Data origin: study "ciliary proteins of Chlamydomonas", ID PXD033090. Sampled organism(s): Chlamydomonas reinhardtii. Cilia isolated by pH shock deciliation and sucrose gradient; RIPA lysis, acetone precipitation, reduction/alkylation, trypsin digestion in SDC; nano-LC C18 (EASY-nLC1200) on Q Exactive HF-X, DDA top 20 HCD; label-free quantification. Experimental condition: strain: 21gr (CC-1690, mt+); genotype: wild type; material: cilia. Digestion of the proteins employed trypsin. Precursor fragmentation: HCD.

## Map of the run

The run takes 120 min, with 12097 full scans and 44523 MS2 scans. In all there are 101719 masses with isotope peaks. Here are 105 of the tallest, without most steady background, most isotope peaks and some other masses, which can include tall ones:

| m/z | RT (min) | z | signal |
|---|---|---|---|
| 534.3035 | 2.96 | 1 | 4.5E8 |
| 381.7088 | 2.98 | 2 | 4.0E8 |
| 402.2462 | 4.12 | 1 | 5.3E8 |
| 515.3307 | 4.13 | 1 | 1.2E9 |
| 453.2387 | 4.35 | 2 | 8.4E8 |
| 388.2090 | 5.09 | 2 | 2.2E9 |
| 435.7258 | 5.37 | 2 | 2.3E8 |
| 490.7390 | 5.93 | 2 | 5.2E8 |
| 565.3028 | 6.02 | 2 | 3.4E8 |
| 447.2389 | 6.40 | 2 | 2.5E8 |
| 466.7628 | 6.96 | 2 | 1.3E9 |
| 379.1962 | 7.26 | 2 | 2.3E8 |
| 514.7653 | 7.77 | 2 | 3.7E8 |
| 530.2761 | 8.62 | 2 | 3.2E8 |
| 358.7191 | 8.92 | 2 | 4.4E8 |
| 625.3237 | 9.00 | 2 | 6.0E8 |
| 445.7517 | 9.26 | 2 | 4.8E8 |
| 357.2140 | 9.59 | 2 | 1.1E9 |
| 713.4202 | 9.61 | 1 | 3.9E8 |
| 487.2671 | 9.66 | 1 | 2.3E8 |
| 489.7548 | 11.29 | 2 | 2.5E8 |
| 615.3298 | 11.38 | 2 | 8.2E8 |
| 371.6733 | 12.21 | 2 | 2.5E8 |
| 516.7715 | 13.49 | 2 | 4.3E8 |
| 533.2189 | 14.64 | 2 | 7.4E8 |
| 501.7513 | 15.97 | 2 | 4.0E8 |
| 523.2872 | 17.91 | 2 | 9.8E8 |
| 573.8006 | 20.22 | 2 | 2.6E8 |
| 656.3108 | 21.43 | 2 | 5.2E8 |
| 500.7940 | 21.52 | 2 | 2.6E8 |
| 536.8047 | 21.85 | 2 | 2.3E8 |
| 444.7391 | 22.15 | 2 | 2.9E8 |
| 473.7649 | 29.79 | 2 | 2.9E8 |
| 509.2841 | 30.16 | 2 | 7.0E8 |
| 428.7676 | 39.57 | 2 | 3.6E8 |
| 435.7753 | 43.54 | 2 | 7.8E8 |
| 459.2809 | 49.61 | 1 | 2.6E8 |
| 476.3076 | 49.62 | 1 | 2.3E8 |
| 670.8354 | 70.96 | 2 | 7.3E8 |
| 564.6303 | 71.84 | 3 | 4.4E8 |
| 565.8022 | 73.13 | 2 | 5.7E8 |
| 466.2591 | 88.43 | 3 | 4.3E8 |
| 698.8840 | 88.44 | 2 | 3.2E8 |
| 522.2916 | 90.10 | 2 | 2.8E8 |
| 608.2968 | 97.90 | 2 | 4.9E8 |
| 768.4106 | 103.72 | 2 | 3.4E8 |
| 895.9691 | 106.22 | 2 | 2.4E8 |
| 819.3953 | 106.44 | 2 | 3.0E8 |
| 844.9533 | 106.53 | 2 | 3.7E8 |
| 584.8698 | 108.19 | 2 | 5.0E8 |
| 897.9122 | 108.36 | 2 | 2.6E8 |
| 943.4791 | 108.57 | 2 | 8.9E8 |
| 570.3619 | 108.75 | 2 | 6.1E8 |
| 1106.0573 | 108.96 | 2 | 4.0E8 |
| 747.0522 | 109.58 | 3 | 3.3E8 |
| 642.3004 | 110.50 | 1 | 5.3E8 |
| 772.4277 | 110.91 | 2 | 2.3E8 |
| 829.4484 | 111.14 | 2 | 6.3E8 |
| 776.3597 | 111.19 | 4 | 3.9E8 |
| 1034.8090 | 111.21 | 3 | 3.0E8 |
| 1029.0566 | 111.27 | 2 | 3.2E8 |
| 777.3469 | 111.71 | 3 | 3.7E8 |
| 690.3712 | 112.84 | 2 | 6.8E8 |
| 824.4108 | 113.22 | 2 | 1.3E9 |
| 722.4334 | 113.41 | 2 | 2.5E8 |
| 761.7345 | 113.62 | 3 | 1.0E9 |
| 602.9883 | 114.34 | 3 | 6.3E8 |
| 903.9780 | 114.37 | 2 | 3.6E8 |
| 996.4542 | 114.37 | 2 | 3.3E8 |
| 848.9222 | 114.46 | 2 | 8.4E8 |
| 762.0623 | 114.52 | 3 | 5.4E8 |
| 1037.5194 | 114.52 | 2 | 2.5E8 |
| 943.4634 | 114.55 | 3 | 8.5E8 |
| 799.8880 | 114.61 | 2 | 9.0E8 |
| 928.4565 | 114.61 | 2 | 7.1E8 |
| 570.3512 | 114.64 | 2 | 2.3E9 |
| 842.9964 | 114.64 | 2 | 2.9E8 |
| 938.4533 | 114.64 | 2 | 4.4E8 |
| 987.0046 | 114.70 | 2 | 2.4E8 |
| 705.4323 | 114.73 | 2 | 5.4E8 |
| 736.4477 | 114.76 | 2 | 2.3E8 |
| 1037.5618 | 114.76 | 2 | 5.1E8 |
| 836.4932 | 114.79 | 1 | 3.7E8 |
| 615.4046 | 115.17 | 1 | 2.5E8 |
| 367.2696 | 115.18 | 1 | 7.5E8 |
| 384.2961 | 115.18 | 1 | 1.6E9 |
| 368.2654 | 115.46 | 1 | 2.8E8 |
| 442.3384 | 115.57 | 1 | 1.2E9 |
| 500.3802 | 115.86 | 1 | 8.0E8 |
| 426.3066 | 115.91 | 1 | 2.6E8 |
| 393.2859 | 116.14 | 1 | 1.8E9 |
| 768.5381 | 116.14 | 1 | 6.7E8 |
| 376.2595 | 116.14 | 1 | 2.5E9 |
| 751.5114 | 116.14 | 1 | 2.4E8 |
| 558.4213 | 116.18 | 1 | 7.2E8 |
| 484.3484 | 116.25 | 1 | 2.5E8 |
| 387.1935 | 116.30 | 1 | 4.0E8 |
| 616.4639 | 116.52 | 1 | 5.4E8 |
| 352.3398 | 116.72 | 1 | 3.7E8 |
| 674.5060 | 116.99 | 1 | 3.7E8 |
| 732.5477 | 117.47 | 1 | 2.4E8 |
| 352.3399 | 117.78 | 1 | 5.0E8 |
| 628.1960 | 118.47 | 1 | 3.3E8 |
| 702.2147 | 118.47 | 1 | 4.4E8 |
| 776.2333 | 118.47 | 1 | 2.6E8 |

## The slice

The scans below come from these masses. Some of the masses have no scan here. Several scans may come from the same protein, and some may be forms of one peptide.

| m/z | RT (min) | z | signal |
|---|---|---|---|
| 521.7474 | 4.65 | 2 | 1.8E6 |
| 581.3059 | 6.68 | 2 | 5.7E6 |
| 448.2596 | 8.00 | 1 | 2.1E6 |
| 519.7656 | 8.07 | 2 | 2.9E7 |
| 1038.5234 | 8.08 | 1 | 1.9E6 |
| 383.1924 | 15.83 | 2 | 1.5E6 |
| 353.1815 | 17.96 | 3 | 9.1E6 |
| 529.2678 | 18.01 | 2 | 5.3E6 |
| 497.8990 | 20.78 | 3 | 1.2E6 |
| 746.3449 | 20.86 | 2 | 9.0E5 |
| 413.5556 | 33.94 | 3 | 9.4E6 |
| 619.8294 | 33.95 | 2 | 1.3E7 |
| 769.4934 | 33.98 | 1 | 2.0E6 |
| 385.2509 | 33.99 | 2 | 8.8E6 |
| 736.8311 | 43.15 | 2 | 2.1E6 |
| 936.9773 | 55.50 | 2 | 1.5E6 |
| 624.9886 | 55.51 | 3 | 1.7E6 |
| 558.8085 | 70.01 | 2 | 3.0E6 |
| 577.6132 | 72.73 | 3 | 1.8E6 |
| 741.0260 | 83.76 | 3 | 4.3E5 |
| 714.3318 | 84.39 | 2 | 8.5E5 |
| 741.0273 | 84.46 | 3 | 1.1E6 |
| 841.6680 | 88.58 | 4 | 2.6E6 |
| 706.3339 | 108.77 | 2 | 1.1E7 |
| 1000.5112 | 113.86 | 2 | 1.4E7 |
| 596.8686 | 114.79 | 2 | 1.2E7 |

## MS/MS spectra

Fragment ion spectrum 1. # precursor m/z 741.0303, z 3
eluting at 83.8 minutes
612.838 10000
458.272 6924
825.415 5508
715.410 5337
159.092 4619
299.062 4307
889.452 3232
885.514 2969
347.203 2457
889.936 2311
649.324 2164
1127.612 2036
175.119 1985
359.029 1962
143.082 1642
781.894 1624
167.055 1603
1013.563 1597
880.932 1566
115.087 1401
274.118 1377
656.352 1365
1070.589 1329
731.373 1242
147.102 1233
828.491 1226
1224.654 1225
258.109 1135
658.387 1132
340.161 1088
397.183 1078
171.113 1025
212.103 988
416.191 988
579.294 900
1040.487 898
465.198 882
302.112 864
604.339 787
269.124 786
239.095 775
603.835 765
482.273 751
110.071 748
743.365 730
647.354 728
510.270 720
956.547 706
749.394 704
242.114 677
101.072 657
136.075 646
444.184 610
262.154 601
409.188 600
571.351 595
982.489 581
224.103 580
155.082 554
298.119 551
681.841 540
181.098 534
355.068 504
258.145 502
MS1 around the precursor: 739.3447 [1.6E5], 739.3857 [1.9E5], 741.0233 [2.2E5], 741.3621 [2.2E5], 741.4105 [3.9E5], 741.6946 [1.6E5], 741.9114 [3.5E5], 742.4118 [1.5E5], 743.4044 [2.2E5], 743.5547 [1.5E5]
Labelled peaks: Q immonium 101.07 | a2 115.09 | Y immonium 136.08 | b2 143.08 | W immonium 159.09 | y1 175.12 | b3 258.11 | y3 347.20 | a4 416.19 | b4 444.18 | y12^2 681.84 | y13^2 731.37 | y7 743.37 | y14^2 781.89 | y15^2 825.42 | y16-NH3^2 880.93 | y16^2 889.45 | y17^2 982.49 | b10-H2O 1040.49
Suggested sequence: AADWQSTVQATYRPPSDATR (99%)

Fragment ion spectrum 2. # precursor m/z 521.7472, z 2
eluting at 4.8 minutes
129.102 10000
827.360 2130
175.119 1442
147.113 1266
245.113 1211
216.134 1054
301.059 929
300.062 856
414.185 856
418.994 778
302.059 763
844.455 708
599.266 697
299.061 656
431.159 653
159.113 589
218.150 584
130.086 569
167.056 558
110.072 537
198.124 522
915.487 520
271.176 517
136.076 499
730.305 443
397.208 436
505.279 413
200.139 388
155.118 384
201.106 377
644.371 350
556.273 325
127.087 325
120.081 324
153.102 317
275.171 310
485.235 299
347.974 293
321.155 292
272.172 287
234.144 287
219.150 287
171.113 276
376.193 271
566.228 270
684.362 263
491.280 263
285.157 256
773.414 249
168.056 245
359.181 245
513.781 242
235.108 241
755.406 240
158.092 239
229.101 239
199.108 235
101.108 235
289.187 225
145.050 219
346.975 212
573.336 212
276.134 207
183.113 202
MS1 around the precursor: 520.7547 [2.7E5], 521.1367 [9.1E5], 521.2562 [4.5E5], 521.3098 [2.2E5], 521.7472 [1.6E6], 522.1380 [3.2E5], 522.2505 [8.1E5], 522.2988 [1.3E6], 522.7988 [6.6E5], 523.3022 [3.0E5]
Labelled peaks: K immonium 101.11 | y1-H2O 129.10 | y1-NH3 130.09 | Y immonium 136.08 | y1 147.11 | b2-H2O 198.12 | b2-NH3 199.11 | b2 216.13 | y2 234.14 | y3 397.21 | y7^2 414.19 | internal PMSD 431.16 | y5 599.27 | y6 730.31 | y7 827.36
Suggested sequence: SKPMSDYSK (99%)

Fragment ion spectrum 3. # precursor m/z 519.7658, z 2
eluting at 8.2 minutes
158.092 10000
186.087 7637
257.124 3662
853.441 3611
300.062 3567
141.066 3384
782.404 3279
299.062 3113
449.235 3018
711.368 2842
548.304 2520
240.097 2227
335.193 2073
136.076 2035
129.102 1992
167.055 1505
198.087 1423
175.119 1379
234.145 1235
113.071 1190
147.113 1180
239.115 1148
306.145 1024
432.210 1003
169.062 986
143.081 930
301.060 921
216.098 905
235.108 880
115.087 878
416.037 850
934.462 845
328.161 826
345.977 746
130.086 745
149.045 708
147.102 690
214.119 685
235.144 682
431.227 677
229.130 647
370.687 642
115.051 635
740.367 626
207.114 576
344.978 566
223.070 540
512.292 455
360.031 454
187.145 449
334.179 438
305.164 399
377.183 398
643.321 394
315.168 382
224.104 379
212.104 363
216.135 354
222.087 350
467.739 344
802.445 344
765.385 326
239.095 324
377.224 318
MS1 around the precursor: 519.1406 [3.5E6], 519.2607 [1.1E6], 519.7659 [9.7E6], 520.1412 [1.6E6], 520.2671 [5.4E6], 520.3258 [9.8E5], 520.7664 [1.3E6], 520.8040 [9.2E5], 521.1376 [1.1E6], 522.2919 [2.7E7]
Labelled peaks: internal AA-CO 115.09 | y1-H2O 129.10 | y1-NH3 130.09 | Y immonium 136.08 | internal AA 143.08 | y1 147.11 | a2 158.09 | b2-NH3 169.06 | b2 186.09 | internal NT-H2O 198.09 | internal AY-CO 207.11 | internal VN 214.12 | internal NT 216.10 | y2-H2O 216.14 | a3 229.13 | y2 234.15 | internal AY 235.11 | b3-H2O 239.12 | b3-NH3 240.10 | b3 257.12 | internal AAY 306.15 | internal VNT 315.17 | b4 328.16 | internal AYV 334.18 | y3 335.19 | internal YVN 377.18 | y4-H2O 431.23 | y4-NH3 432.21 | y4 449.24 | y5 548.30 | y6 711.37 | y7-NH3 765.39 | y7 782.40 | y8 853.44
Suggested sequence: NAAAYVNTSK (99%)

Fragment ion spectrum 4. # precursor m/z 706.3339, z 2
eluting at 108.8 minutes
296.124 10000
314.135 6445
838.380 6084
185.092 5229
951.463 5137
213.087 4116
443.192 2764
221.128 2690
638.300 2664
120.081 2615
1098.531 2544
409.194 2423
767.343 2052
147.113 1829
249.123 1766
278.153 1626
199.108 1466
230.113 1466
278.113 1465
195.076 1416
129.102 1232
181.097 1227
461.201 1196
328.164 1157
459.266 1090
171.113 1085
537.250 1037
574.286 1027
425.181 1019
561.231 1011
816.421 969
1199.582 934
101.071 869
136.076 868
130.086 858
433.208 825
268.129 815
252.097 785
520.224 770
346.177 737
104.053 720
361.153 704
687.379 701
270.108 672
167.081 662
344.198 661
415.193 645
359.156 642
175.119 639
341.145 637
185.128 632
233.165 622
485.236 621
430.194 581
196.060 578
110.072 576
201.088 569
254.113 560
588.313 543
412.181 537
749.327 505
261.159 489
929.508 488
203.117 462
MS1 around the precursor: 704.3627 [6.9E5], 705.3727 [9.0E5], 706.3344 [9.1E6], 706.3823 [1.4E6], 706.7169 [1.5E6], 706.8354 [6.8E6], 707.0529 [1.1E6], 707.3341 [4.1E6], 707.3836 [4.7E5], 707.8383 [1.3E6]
Labelled peaks: Q immonium 101.07 | M immonium 104.05 | F immonium 120.08 | y1-H2O 129.10 | y1-NH3 130.09 | y1 147.11 | internal PT-CO 171.11 | internal PT-H2O 181.10 | a2 185.09 | internal LA 185.13 | b2-H2O 195.08 | internal PT 199.11 | internal AE 201.09 | b2 213.09 | internal TF-CO 221.13 | internal TQ 230.11 | internal FL-CO 233.17 | internal TF 249.12 | internal FL 261.16 | y2 278.15 | b3-H2O 296.12 | b3 314.14 | internal PTF-H2O 328.16 | internal ETQ-H2O 341.15 | internal PTF 346.18 | internal ETQ 359.16 | internal TQM 361.15 | y3 409.19 | internal AETQ 430.19 | a4 433.21 | b4-H2O 443.19 | b4 461.20 | y4-NH3 520.22 | y4 537.25 | b5 574.29 | y5 638.30 | y6-H2O 749.33 | y6 767.34 | y7 838.38 | y8 951.46 | y9 1098.53 | y10 1199.58
Suggested sequence: DPTFLAETQMMK (99%)

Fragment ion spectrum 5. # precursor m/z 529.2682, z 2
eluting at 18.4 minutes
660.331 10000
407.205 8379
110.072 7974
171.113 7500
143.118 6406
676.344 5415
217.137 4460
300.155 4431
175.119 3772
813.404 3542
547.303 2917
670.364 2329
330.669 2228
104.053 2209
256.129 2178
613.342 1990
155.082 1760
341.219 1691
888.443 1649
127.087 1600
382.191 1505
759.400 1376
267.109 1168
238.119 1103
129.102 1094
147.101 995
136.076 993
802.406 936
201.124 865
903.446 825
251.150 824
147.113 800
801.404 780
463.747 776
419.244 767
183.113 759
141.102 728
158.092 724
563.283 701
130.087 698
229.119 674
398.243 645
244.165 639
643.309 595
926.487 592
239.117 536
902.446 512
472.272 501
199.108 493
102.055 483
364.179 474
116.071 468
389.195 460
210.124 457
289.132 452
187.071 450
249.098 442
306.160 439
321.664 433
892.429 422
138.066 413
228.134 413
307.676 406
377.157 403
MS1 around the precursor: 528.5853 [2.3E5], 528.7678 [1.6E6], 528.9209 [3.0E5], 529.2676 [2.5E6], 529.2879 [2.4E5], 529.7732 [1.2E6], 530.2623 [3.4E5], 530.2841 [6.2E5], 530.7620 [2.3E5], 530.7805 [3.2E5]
Labelled peaks: E immonium 102.06 | M immonium 104.05 | H immonium 110.07 | y1-NH3 158.09 | y1 175.12 | a2 217.14 | y2-NH3 289.13 | y2 306.16 | b3-H2O 364.18 | b3 382.19 | y6^2 407.21 | y3 419.24 | y7^2 463.75 | y4 547.30 | y5 676.34 | y6 813.40 | y7 926.49
Suggested sequence: MLHEQLMR (99%)
Apparently also in the isolation window: GPTMGPGGGGLR (2+, m/z 528.77): b2 155.08 | b3 256.13 | y7 613.34 | y8 670.36 | y9 801.40 | y10 902.45

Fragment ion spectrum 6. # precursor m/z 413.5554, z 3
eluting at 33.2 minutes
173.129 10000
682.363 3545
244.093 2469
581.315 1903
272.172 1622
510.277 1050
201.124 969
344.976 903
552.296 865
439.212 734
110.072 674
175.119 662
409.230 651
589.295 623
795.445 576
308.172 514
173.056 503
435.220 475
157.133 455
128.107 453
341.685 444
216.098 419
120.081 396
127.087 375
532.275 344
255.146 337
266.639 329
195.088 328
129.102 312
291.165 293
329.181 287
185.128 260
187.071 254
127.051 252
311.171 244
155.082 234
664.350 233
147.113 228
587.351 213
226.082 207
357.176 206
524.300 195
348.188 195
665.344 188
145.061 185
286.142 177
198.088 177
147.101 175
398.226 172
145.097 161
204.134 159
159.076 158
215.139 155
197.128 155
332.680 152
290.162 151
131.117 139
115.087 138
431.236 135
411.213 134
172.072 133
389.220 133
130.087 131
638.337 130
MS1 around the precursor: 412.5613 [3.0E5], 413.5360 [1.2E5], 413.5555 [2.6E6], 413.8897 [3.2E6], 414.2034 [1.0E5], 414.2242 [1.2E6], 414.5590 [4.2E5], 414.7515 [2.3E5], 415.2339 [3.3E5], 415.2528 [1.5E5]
Labelled peaks: H immonium 110.07 | internal GD-CO 145.06 | internal AL-CO 157.13 | internal DA-CO 159.08 | internal GD 173.06 | a2 173.13 | y1 175.12 | internal AL 185.13 | internal DA 187.07 | internal LT-H2O 197.13 | b2 201.12 | internal LT 215.14 | internal GDA 244.09 | y2-NH3 255.15 | y2 272.17 | internal LGD 286.14 | y5^2 291.17 | y6-H2O^2 332.68 | y6^2 341.69 | internal LGDA 357.18 | y7-H2O^2 389.22 | y7^2 398.23 | y3 409.23 | y4 510.28 | y5 581.32 | y6-H2O 664.35 | y6 682.36 | y7 795.45
Suggested sequence: SLGDALTATHPR (99%)

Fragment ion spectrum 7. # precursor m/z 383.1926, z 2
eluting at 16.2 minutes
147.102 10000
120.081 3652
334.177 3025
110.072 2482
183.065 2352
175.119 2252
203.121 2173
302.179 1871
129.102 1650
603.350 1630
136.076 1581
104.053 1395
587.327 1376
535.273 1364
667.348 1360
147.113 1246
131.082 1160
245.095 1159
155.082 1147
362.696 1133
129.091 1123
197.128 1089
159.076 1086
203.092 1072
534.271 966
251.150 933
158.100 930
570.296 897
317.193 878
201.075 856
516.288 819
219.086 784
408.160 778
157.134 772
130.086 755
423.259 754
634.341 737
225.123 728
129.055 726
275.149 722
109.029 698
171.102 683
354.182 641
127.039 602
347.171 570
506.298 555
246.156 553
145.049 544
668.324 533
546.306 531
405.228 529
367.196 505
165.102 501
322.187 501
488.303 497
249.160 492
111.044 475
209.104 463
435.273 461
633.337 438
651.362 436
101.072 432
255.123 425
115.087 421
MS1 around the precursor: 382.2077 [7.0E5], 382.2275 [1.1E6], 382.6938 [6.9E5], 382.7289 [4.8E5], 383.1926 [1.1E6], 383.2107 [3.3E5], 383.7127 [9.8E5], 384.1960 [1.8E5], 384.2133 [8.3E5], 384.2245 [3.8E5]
Labelled peaks: no ion series assigned
Suggested sequence: no confident match

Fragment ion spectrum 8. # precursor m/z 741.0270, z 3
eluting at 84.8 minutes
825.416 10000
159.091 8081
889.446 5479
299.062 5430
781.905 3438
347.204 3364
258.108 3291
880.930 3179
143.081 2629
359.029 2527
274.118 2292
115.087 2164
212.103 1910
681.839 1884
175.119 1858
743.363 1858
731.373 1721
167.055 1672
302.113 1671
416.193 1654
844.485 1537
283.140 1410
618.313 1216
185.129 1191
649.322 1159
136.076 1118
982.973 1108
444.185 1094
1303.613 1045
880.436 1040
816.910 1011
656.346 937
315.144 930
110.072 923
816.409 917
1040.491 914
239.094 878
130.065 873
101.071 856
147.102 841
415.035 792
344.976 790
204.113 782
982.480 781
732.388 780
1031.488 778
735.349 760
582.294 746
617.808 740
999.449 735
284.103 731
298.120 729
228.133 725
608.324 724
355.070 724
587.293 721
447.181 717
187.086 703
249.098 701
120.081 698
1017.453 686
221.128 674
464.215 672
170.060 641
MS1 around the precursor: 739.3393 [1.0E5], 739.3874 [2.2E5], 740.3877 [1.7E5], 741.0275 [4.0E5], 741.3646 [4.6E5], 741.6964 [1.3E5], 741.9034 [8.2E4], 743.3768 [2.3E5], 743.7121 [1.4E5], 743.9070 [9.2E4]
Same precursor as scan 1. Shared peaks include scan 1's y3, y7, y12^2, y13^2, y14^2, y15^2, y16^2 and y17^2.
Labelled peaks: Q immonium 101.07 | a2 115.09 | Y immonium 136.08 | b2 143.08 | W immonium 159.09 | y1 175.12 | internal VQ 228.13 | b3 258.11 | internal DW-CO 274.12 | internal DW 302.11 | y6-NH3^2 315.14 | y3 347.20 | a4 416.19 | b4 444.19 | internal QATY 464.22 | y10^2 582.29 | y11^2 617.81 | y12^2 681.84 | y13^2 731.37 | parent-NH3^3 735.35 | y7 743.36 | y14^2 781.91 | y15-H2O^2 816.41 | y15-NH3^2 816.91 | y15^2 825.42 | b16^2 880.44 | y16-NH3^2 880.93 | y16^2 889.45 | y17^2 982.48 | y17^2 M+1 982.97 | y18-NH3^2 1031.49 | b10-H2O 1040.49
Suggested sequence: AADWQSTVQATYRPPSDATR (99%)

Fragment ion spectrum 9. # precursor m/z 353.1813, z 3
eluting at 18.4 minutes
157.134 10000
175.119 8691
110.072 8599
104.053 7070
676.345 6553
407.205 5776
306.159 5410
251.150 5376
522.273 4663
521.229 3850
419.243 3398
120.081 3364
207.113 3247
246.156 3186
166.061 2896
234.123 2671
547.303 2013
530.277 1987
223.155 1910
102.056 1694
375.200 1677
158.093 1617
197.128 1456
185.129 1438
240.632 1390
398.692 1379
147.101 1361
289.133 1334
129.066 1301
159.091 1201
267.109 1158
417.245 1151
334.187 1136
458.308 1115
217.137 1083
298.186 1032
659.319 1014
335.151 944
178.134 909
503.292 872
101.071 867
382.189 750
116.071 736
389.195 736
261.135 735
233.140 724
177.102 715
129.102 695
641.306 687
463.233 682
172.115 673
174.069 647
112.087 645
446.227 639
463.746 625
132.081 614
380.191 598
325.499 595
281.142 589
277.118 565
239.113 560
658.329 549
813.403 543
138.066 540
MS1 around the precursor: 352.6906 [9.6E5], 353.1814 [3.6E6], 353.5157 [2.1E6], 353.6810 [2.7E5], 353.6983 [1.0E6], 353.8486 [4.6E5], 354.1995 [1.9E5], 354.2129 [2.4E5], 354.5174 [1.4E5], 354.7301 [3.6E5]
The same neutral mass as scan 5, at another charge and at about the same time. Shared peaks include that scan's y1, y2, y3, y4, y5, y6, y6^2 and y7^2.
Labelled peaks: Q immonium 101.07 | E immonium 102.06 | M immonium 104.05 | H immonium 110.07 | R-NH3 immonium 112.09 | y1-NH3 158.09 | y1 175.12 | a2 217.14 | internal LH-CO 223.16 | internal HE-CO 239.11 | internal LH 251.15 | internal HE 267.11 | y2-NH3 289.13 | y2 306.16 | internal LHE 380.19 | b3 382.19 | y6-NH3^2 398.69 | y6^2 407.21 | y3 419.24 | y7^2 463.75 | y4-NH3 530.28 | y4 547.30 | y5-H2O 658.33 | y5-NH3 659.32 | y5 676.35 | y6 813.40
Suggested sequence: MLHEQLMR (99%)

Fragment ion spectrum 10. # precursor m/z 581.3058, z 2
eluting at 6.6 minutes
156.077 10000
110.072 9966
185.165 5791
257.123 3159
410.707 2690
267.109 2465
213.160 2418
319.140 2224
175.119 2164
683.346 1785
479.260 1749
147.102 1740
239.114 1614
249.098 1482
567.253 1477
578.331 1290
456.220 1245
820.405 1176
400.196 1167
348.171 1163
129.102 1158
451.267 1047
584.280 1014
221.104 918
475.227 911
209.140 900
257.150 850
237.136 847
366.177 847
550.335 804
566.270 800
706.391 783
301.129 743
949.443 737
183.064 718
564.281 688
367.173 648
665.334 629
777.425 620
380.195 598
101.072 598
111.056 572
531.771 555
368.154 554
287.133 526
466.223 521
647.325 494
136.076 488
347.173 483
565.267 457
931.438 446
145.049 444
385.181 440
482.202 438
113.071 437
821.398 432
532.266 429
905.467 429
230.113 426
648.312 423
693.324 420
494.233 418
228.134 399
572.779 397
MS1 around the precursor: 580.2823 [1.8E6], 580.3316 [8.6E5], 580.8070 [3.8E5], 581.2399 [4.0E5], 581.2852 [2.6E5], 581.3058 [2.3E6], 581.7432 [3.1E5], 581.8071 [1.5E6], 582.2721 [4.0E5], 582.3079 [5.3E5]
Labelled peaks: Q immonium 101.07 | H immonium 110.07 | y1 156.08 | a2 185.17 | internal HV-CO 209.14 | b2 213.16 | internal VQ 228.13 | internal QT 230.11 | internal HV 237.14 | y2-H2O 239.11 | internal EH-H2O 249.10 | y2 257.12 | internal EH 267.11 | internal EHV 366.18 | y3-H2O 367.17 | y3-NH3 368.15 | internal IEH 380.20 | y3 385.18 | y7^2 410.71 | a4 451.27 | y4 456.22 | y8-H2O^2 466.22 | y8^2 475.23 | b4 479.26 | internal EHVQ 494.23 | y9^2 531.77 | a5 550.34 | y5-H2O 566.27 | y5-NH3 567.25 | b5 578.33 | y5 584.28 | y6-H2O 665.33 | y6 683.35 | b6 706.39 | b7 777.43 | y7 820.41 | y8-H2O 931.44 | y8 949.44
Suggested sequence: VIEHVQAQTH (99%)

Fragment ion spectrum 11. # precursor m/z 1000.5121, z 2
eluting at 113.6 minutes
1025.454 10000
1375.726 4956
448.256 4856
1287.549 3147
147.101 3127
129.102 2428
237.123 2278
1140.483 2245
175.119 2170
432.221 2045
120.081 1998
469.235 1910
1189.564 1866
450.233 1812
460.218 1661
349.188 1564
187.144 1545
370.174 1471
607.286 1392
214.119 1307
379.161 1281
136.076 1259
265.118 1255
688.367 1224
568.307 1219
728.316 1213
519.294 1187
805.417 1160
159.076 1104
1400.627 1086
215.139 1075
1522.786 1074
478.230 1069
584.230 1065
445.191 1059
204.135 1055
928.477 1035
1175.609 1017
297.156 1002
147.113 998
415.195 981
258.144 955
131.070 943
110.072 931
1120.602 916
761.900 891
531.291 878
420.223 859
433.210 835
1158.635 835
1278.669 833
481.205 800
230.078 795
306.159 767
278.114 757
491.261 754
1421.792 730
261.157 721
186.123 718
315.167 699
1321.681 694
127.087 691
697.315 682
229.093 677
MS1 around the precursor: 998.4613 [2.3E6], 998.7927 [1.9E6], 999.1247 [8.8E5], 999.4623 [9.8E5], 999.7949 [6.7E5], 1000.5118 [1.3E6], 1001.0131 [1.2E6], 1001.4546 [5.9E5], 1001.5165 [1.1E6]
Labelled peaks: F immonium 120.08 | y1-H2O 129.10 | Y immonium 136.08 | y1 147.11 | y2-H2O 186.12 | y2 204.14 | internal GGV 214.12 | a2 237.12 | b2 265.12 | internal YGG 278.11 | b4 379.16 | y4 448.26 | a5 450.23 | b5-H2O 460.22 | b5 478.23 | y5 519.29 | b6-H2O 607.29 | y14^2 688.37 | y15^2 761.90 | y8 805.42 | y11 1120.60 | y13 1278.67 | y14 1375.73 | y15 1522.79
Suggested sequence: TYGGVFPGTTTLNTAAPFGK (99%)

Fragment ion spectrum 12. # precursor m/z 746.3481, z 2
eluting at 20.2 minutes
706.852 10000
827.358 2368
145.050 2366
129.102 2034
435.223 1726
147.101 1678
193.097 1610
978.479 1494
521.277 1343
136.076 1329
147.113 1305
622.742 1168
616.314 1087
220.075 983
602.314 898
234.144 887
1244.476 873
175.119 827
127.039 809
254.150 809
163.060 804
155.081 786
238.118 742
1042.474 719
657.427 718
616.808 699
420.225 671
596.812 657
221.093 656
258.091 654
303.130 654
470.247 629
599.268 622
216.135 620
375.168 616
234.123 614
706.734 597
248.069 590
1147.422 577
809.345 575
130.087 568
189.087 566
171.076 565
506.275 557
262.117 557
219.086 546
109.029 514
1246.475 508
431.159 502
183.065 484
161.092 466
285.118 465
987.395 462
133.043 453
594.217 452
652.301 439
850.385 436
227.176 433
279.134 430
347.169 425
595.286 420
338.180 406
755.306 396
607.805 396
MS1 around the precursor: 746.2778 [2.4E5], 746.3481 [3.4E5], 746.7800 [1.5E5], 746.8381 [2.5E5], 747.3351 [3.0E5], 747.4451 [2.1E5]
Against scan 2, the neutral mass is about 449.20 Da heavier. The peaks in common include scan 2's y1, y2, y5 and y7.
Labelled peaks: y1-H2O 129.10 | y1-NH3 130.09 | Y immonium 136.08 | y1 147.11 | a2 161.09 | b2-H2O 171.08 | b2 189.09 | y2-H2O 216.14 | y2 234.14 | b3-H2O 285.12 | b3 303.13 | internal PMSD 431.16 | y10^2 595.29 | y5 599.27 | y11^2 652.30 | y7-H2O 809.35 | y7 827.36 | y9 1042.47
Suggested sequence: STNFSKPMSDYSK (99%)

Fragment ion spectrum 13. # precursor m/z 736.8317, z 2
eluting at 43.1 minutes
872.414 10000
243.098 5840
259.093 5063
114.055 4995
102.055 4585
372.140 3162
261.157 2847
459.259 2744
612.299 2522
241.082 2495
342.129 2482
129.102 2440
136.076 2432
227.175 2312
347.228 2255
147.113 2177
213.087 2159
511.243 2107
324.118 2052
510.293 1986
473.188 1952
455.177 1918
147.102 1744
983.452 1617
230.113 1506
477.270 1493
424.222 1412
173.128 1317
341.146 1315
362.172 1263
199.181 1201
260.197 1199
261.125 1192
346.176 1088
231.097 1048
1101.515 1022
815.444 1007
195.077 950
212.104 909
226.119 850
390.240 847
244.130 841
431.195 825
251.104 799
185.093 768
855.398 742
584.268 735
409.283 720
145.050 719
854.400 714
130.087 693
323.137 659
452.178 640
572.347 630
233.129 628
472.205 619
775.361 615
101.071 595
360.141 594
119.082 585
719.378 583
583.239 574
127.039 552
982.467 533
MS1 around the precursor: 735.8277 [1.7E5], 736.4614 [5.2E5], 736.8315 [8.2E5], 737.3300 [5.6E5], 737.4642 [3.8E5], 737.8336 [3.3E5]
Labelled peaks: Q immonium 101.07 | E immonium 102.06 | b1 114.06 | y1-H2O 129.10 | y1-NH3 130.09 | Y immonium 136.08 | y1 147.11 | internal TQ-H2O 212.10 | internal ET-H2O 213.09 | internal QP 226.12 | internal TQ 230.11 | internal ET 231.10 | internal PY-CO 233.13 | internal EE-H2O 241.08 | b2 243.10 | y2-NH3 244.13 | internal SY 251.10 | internal EE 259.09 | internal PY 261.13 | y2 261.16 | internal EET-H2O 342.13 | internal EET 360.14 | internal PYT 362.17 | b3 372.14 | y3 424.22 | b4-H2O 455.18 | b4 473.19 | b5-H2O 583.24 | y5 612.30 | y6 775.36 | y7-H2O 854.40 | y7-NH3 855.40 | y7 872.41 | y8-H2O 982.47 | y8-NH3 983.45 | y9 1101.52
Suggested sequence: (ac)-AEETQPYTSYNK (99%)

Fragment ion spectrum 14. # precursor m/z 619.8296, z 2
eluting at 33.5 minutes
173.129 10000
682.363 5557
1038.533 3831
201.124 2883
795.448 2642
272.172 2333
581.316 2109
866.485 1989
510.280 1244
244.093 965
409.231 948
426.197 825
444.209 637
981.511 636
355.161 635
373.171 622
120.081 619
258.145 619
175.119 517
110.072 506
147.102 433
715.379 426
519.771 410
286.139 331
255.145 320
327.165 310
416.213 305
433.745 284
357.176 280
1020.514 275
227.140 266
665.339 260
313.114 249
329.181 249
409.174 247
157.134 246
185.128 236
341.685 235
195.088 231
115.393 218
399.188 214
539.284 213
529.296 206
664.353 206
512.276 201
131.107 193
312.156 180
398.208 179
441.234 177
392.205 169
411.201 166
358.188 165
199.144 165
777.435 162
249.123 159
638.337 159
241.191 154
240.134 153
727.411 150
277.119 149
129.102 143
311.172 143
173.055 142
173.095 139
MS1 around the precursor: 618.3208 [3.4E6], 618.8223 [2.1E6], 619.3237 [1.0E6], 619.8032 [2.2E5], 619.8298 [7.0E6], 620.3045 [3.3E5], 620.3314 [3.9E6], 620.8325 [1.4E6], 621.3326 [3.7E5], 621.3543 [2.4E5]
Same neutral mass as scan 6, in a different charge state and at about the same time. Recurring here: scan 6's y1, y2, y3, y4, y5, y6, y6^2 and y7.
Labelled peaks: H immonium 110.07 | internal AL-CO 157.13 | internal GD 173.06 | a2 173.13 | y1 175.12 | internal AL 185.13 | b2 201.12 | b3-H2O 240.13 | internal GDA 244.09 | y2-NH3 255.15 | b3 258.15 | y2 272.17 | internal LGD 286.14 | y6^2 341.69 | b4-H2O 355.16 | internal LGDA 357.18 | b4 373.17 | y3-NH3 392.21 | y3 409.23 | internal TATH 411.20 | a5 416.21 | b5-H2O 426.20 | y8^2 433.75 | b5 444.21 | y4 510.28 | y10^2 519.77 | b6-H2O 539.28 | y5 581.32 | y6-H2O 664.35 | y6-NH3 665.34 | y6 682.36 | y7-H2O 777.44 | y7 795.45 | y8 866.49 | y9 981.51 | y10-H2O 1020.51 | y10 1038.53
Suggested sequence: SLGDALTATHPR (99%)

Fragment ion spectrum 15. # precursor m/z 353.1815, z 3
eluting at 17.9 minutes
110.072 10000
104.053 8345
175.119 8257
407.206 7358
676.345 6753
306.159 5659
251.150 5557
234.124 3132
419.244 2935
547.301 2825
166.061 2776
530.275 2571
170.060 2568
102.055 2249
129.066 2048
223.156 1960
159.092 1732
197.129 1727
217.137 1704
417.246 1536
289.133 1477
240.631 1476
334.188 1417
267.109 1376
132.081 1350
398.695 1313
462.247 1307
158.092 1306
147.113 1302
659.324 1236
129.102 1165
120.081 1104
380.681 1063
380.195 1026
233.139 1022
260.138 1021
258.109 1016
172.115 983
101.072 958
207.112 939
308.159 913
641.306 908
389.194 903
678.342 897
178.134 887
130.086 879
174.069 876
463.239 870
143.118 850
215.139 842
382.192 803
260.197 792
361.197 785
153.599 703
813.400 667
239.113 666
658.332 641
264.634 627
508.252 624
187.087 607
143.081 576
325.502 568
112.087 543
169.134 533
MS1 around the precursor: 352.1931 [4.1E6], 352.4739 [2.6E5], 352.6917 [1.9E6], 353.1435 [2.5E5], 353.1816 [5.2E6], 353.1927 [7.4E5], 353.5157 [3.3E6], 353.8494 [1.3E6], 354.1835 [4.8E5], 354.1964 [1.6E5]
Same precursor as scan 9. Recurring here: that scan's b3, y1, y2, y3, y4, y5, y6 and y6^2.
Labelled peaks: Q immonium 101.07 | E immonium 102.06 | M immonium 104.05 | H immonium 110.07 | R-NH3 immonium 112.09 | y1-NH3 158.09 | y1 175.12 | a2 217.14 | internal LH-CO 223.16 | internal HE-CO 239.11 | internal LH 251.15 | internal EQ 258.11 | internal HE 267.11 | y2-NH3 289.13 | y2 306.16 | internal LHE 380.20 | b3 382.19 | y6-NH3^2 398.70 | y6^2 407.21 | y3 419.24 | internal LHEQ 508.25 | y4-NH3 530.28 | y4 547.30 | y5-H2O 658.33 | y5-NH3 659.32 | y5 676.35 | y6 813.40
Suggested sequence: MLHEQLMR (99%)

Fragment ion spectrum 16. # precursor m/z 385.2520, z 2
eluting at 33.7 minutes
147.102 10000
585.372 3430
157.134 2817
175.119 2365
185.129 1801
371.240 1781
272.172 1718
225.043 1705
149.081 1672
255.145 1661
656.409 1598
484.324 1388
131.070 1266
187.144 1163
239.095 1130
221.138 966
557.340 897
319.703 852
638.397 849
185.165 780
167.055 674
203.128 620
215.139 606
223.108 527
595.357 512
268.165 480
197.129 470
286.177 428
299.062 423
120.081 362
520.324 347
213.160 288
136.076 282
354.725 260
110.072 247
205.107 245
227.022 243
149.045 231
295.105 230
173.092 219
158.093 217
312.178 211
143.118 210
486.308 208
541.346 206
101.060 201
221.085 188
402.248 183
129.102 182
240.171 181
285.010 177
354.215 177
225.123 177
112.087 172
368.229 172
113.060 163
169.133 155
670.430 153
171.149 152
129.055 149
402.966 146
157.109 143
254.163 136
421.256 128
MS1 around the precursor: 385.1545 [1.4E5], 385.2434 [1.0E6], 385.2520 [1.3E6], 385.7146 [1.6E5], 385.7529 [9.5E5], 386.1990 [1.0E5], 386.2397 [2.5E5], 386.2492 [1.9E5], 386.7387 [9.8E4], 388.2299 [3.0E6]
Labelled peaks: R-NH3 immonium 112.09 | y1-H2O 157.11 | a2 157.13 | y1-NH3 158.09 | internal VP-CO 169.13 | internal AT 173.09 | y1 175.12 | b2 185.13 | internal LV-CO 185.17 | internal TL-CO 187.14 | internal VP 197.13 | internal LV 213.16 | internal TL 215.14 | y2-H2O 254.16 | y2-NH3 255.15 | b3-H2O 268.17 | y2 272.17 | b3 286.18 | y6-H2O^2 319.70 | y3-NH3 354.22 | y3 371.24 | y4 484.32 | y5 585.37 | y6-H2O 638.40 | y6 656.41
Suggested sequence: LATLVPR (90%)

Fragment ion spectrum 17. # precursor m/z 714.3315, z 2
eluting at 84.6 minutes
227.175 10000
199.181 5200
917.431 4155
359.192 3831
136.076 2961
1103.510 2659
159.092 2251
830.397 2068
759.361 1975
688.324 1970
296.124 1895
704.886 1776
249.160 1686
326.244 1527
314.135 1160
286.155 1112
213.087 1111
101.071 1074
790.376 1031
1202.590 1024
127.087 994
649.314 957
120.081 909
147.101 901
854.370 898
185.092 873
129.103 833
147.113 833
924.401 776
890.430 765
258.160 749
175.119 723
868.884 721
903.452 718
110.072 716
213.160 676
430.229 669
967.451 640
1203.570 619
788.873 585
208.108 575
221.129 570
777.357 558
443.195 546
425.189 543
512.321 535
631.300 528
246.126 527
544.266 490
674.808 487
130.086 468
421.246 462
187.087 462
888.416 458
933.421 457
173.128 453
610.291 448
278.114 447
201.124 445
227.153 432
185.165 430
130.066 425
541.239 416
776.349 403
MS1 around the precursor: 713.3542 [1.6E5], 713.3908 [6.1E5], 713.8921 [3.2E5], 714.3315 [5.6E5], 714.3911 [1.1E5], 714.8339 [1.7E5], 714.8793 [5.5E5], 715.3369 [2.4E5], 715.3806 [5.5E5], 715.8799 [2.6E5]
Labelled peaks: Q immonium 101.07 | F immonium 120.08 | y1-H2O 129.10 | y1-NH3 130.09 | y1 147.11 | a2 185.09 | b2 213.09 | b3-H2O 296.12 | b3 314.14 | y3 425.19 | b4-H2O 443.20 | y7-CH4SO 790.38 | y7 854.37 | y8 967.45
Suggested sequence: DPTFLAETQMM(ox)K (45%) / DPTFLAETQM(ox)MK (45%)
Too few site-determining ions to place the modification firmly.
Apparently also in the isolation window: LLVWSAAGSNAPDK (2+, m/z 714.88): b2 227.18 | b3 326.24 | y3 359.19 | y4 430.23 | b4 512.32 | y7 688.32 | y8 759.36 | y9 830.40 | y10 917.43 | y11 1103.51

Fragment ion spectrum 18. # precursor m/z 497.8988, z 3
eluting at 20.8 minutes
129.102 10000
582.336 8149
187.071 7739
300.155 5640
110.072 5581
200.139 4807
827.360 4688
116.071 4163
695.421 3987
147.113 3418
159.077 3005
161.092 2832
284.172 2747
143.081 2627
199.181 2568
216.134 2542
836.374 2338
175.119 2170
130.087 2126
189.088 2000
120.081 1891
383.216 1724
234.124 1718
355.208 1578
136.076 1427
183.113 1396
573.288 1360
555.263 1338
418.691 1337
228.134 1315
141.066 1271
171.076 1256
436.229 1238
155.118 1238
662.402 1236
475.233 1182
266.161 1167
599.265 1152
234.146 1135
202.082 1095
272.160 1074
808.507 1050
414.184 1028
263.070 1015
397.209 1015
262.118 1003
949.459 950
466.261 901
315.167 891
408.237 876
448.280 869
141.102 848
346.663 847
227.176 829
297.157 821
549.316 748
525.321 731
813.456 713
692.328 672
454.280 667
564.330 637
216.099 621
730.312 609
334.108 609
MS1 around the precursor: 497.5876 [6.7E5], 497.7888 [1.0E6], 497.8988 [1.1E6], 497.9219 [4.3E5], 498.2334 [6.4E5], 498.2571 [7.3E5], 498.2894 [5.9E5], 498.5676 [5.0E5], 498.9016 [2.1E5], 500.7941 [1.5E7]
Same neutral mass as scan 12, at another charge. The peaks in common include that scan's b2, y1, y2, y5 and y7.
Labelled peaks: F immonium 120.08 | y1-H2O 129.10 | y1-NH3 130.09 | Y immonium 136.08 | y1 147.11 | a2 161.09 | b2-H2O 171.08 | b2 189.09 | y2-H2O 216.13 | y2 234.15 | internal MSD 334.11 | y3 397.21 | y7^2 414.18 | y5 599.27 | y6 730.31 | y7 827.36
Suggested sequence: STNFSKPMSDYSK (99%)
Apparently also in the isolation window: NLNSLIGSHGDHAR (3+, m/z 497.59): y1 175.12 | b2 228.13 | y3 383.22 | y5 555.26 | y6 692.33 | y8 836.37 | y9 949.46

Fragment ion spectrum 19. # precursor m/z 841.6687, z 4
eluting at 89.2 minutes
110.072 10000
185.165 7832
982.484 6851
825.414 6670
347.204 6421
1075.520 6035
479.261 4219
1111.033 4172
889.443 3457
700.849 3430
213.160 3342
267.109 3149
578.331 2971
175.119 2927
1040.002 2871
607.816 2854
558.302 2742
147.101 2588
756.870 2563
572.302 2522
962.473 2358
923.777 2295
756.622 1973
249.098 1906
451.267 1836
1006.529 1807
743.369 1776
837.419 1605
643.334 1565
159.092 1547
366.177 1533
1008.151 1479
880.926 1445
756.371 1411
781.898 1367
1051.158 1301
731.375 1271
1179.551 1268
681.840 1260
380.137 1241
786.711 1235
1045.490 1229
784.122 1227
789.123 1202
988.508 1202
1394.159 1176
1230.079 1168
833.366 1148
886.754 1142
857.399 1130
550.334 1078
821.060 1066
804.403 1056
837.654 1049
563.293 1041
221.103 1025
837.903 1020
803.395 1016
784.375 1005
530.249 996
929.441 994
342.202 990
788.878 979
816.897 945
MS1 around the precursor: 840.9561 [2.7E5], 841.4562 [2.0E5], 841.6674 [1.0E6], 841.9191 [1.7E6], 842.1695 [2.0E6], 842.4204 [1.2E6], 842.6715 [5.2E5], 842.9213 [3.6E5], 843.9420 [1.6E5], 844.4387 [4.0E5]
Relative to scan 1, the neutral mass is about 1142.58 Da heavier. Shared peaks include scan 1's y3, y7, y12^2, y13^2, y14^2, y15^2, y16^2 and y17^2.
Labelled peaks: H immonium 110.07 | W immonium 159.09 | y1 175.12 | a2 185.17 | b2 213.16 | internal EH-H2O 249.10 | internal EH 267.11 | b3 342.20 | y3 347.20 | internal EHV 366.18 | a4 451.27 | b4 479.26 | a5 550.33 | b10-H2O^2 563.29 | b10^2 572.30 | b5 578.33 | b11^2 607.82 | b12^2 643.33 | y12^2 681.84 | b13^2 700.85 | y13^2 731.38 | y7 743.37 | y27^4 756.37 | y27^4 M+1 756.62 | y27^4 M+2 756.87 | y14^2 781.90 | y21^3 786.71 | y15-NH3^2 816.90 | y15^2 825.41 | y16-NH3^2 880.93 | y24^3 886.75 | y16^2 889.44 | y25^3 929.44 | y26^3 962.47 | y17^2 982.48 | b9 1006.53 | y27^3 1008.15 | y18^2 1040.00 | y28^3 1051.16 | y19^2 1075.52 | y20^2 1111.03 | y22^2 1230.08
Suggested sequence: VIEHVQAQTHAADWQSTVQATYRPPSDATR (99%)

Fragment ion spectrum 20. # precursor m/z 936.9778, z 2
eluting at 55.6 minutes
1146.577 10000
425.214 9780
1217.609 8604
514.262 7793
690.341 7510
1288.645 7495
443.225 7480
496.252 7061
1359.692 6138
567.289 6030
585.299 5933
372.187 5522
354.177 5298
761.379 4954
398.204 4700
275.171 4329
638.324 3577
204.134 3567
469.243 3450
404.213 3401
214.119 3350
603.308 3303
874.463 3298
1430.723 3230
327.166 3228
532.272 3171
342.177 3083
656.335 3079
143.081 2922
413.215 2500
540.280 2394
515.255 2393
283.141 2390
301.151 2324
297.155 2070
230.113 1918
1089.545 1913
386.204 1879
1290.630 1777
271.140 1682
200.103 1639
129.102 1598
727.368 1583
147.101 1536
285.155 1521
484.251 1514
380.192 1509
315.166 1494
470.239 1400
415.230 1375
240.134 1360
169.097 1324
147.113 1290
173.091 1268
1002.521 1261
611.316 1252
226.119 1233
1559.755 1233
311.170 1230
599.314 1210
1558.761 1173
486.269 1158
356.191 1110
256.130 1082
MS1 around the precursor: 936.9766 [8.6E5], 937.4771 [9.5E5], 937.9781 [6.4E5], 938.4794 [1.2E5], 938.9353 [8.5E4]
Labelled peaks: y1-H2O 129.10 | b2 143.08 | y1 147.11 | internal AT 173.09 | internal AQ 200.10 | y2 204.13 | b3 214.12 | internal ATG 230.11 | internal GAAA 271.14 | y3 275.17 | internal AAAA 285.16 | b4-H2O 297.16 | internal AATG 301.15 | b4 315.17 | b5-H2O 354.18 | b5 372.19 | y4-H2O 386.20 | y4 404.21 | a6 415.23 | b6-H2O 425.21 | b6 443.23 | a7 486.27 | b7-H2O 496.25 | b7 514.26 | y5 532.27 | b8-H2O 567.29 | b8 585.30 | y6 603.31 | b9-H2O 638.32 | b9 656.34 | y7 690.34 | b10 727.37 | y8 761.38 | y9 874.46 | y10 1002.52 | y11 1089.55 | y12 1146.58 | y13 1217.61 | y14 1288.65 | y15 1359.69 | y16 1430.72
Suggested sequence: AAATGAAAAAGSQLASAQEAGK (99%)

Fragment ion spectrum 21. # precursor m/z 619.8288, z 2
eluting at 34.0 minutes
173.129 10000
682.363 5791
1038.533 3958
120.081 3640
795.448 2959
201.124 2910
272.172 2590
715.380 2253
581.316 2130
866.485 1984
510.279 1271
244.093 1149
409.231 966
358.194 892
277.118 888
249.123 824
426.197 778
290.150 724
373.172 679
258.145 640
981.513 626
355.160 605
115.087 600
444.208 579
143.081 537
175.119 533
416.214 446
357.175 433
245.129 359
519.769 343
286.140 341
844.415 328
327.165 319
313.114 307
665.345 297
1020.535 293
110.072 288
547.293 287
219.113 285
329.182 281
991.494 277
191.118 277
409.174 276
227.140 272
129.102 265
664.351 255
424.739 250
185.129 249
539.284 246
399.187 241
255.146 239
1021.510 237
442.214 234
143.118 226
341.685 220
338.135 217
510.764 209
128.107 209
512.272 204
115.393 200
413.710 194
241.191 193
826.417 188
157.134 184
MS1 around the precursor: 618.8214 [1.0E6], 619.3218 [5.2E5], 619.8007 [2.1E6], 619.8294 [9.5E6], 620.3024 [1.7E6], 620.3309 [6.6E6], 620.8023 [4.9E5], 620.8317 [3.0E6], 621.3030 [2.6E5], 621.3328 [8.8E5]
Same neutral mass as scan 6, in a different charge state. The peaks in common include that scan's y1, y2, y3, y4, y5, y6, y6^2 and y7.
Labelled peaks: H immonium 110.07 | internal AL-CO 157.13 | a2 173.13 | y1 175.12 | internal AL 185.13 | b2 201.12 | internal GDA 244.09 | y2-NH3 255.15 | b3 258.15 | y2 272.17 | internal LGD 286.14 | y6^2 341.69 | b4-H2O 355.16 | internal LGDA 357.18 | b4 373.17 | y3 409.23 | a5 416.21 | y8-H2O^2 424.74 | b5-H2O 426.20 | b5 444.21 | y4 510.28 | y10-H2O^2 510.76 | y10^2 519.77 | b6-H2O 539.28 | y5 581.32 | y6-H2O 664.35 | y6 682.36 | y7 795.45 | y8 866.49 | y9 981.51 | y10-NH3 1021.51 | y10 1038.53
Suggested sequence: SLGDALTATHPR (99%)

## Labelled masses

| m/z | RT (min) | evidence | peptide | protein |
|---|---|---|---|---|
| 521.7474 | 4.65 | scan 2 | SKPMSDYSK | Uncharacterized protein (A0A2K3E1X6) |
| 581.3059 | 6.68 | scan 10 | VIEHVQAQTH | Uncharacterized protein (A0A2K3E1X6) |
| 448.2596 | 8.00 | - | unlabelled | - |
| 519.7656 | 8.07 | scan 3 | NAAAYVNTSK | Uncharacterized protein (A0A2K3E1X6) |
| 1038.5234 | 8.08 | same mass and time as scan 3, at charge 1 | NAAAYVNTSK | Uncharacterized protein (A0A2K3E1X6) |
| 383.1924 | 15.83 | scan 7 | unlabelled | - |
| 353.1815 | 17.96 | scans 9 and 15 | MLHEQLMR | Uncharacterized protein (A0A2K3E1X6) |
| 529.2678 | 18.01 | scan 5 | MLHEQLMR | Uncharacterized protein (A0A2K3E1X6) |
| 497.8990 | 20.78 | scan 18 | STNFSKPMSDYSK | Uncharacterized protein (A0A2K3E1X6) |
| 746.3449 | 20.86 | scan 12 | STNFSKPMSDYSK | Uncharacterized protein (A0A2K3E1X6) |
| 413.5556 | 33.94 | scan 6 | SLGDALTATHPR | Uncharacterized protein (A0A2K3E1X6) |
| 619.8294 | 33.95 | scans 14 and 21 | SLGDALTATHPR | Uncharacterized protein (A0A2K3E1X6) |
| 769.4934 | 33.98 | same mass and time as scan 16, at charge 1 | LATLVPR | Phosphatase PP2A regulatory subunit A/Splicing factor 3B subunit 1-like HEAT repeat domain-containing protein (A0A2K3D8G0) |
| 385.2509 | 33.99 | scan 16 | LATLVPR | Phosphatase PP2A regulatory subunit A/Splicing factor 3B subunit 1-like HEAT repeat domain-containing protein (A0A2K3D8G0) |
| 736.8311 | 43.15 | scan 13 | (ac)-AEETQPYTSYNK | Uncharacterized protein (A0A2K3E1X6) |
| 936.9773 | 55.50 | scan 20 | AAATGAAAAAGSQLASAQEAGK | Uncharacterized protein (A0A2K3DMT2) |
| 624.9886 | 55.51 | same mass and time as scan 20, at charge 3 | AAATGAAAAAGSQLASAQEAGK | Uncharacterized protein (A0A2K3DMT2) |
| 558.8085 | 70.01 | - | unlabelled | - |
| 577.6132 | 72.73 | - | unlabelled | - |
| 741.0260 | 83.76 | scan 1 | AADWQSTVQATYRPPSDATR | Uncharacterized protein (A0A2K3E1X6) |
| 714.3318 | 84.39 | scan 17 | DPTFLAETQMM(ox)K (site uncertain) | Uncharacterized protein (A0A2K3E1X6) |
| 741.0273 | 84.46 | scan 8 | AADWQSTVQATYRPPSDATR | Uncharacterized protein (A0A2K3E1X6) |
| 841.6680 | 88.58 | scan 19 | VIEHVQAQTHAADWQSTVQATYRPPSDATR | Uncharacterized protein (A0A2K3E1X6) |
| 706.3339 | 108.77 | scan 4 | DPTFLAETQMMK | Uncharacterized protein (A0A2K3E1X6) |
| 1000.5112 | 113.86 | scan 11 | TYGGVFPGTTTLNTAAPFGK | Uncharacterized protein (A0A2K3E1X6) |
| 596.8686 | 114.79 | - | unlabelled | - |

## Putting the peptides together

- Scans 1, 2, 3, 4, 5, 6, 8, 9, 10, 11, 12, 13, 14, 15, 17, 18, 19 and 21: 11 peptides of Uncharacterized protein (CHLRE_02g095149v5, A0A2K3E1X6). These scans cover residues 2-13, 58-109, 116-123, 179-190 and 231-263 of its 268 residues.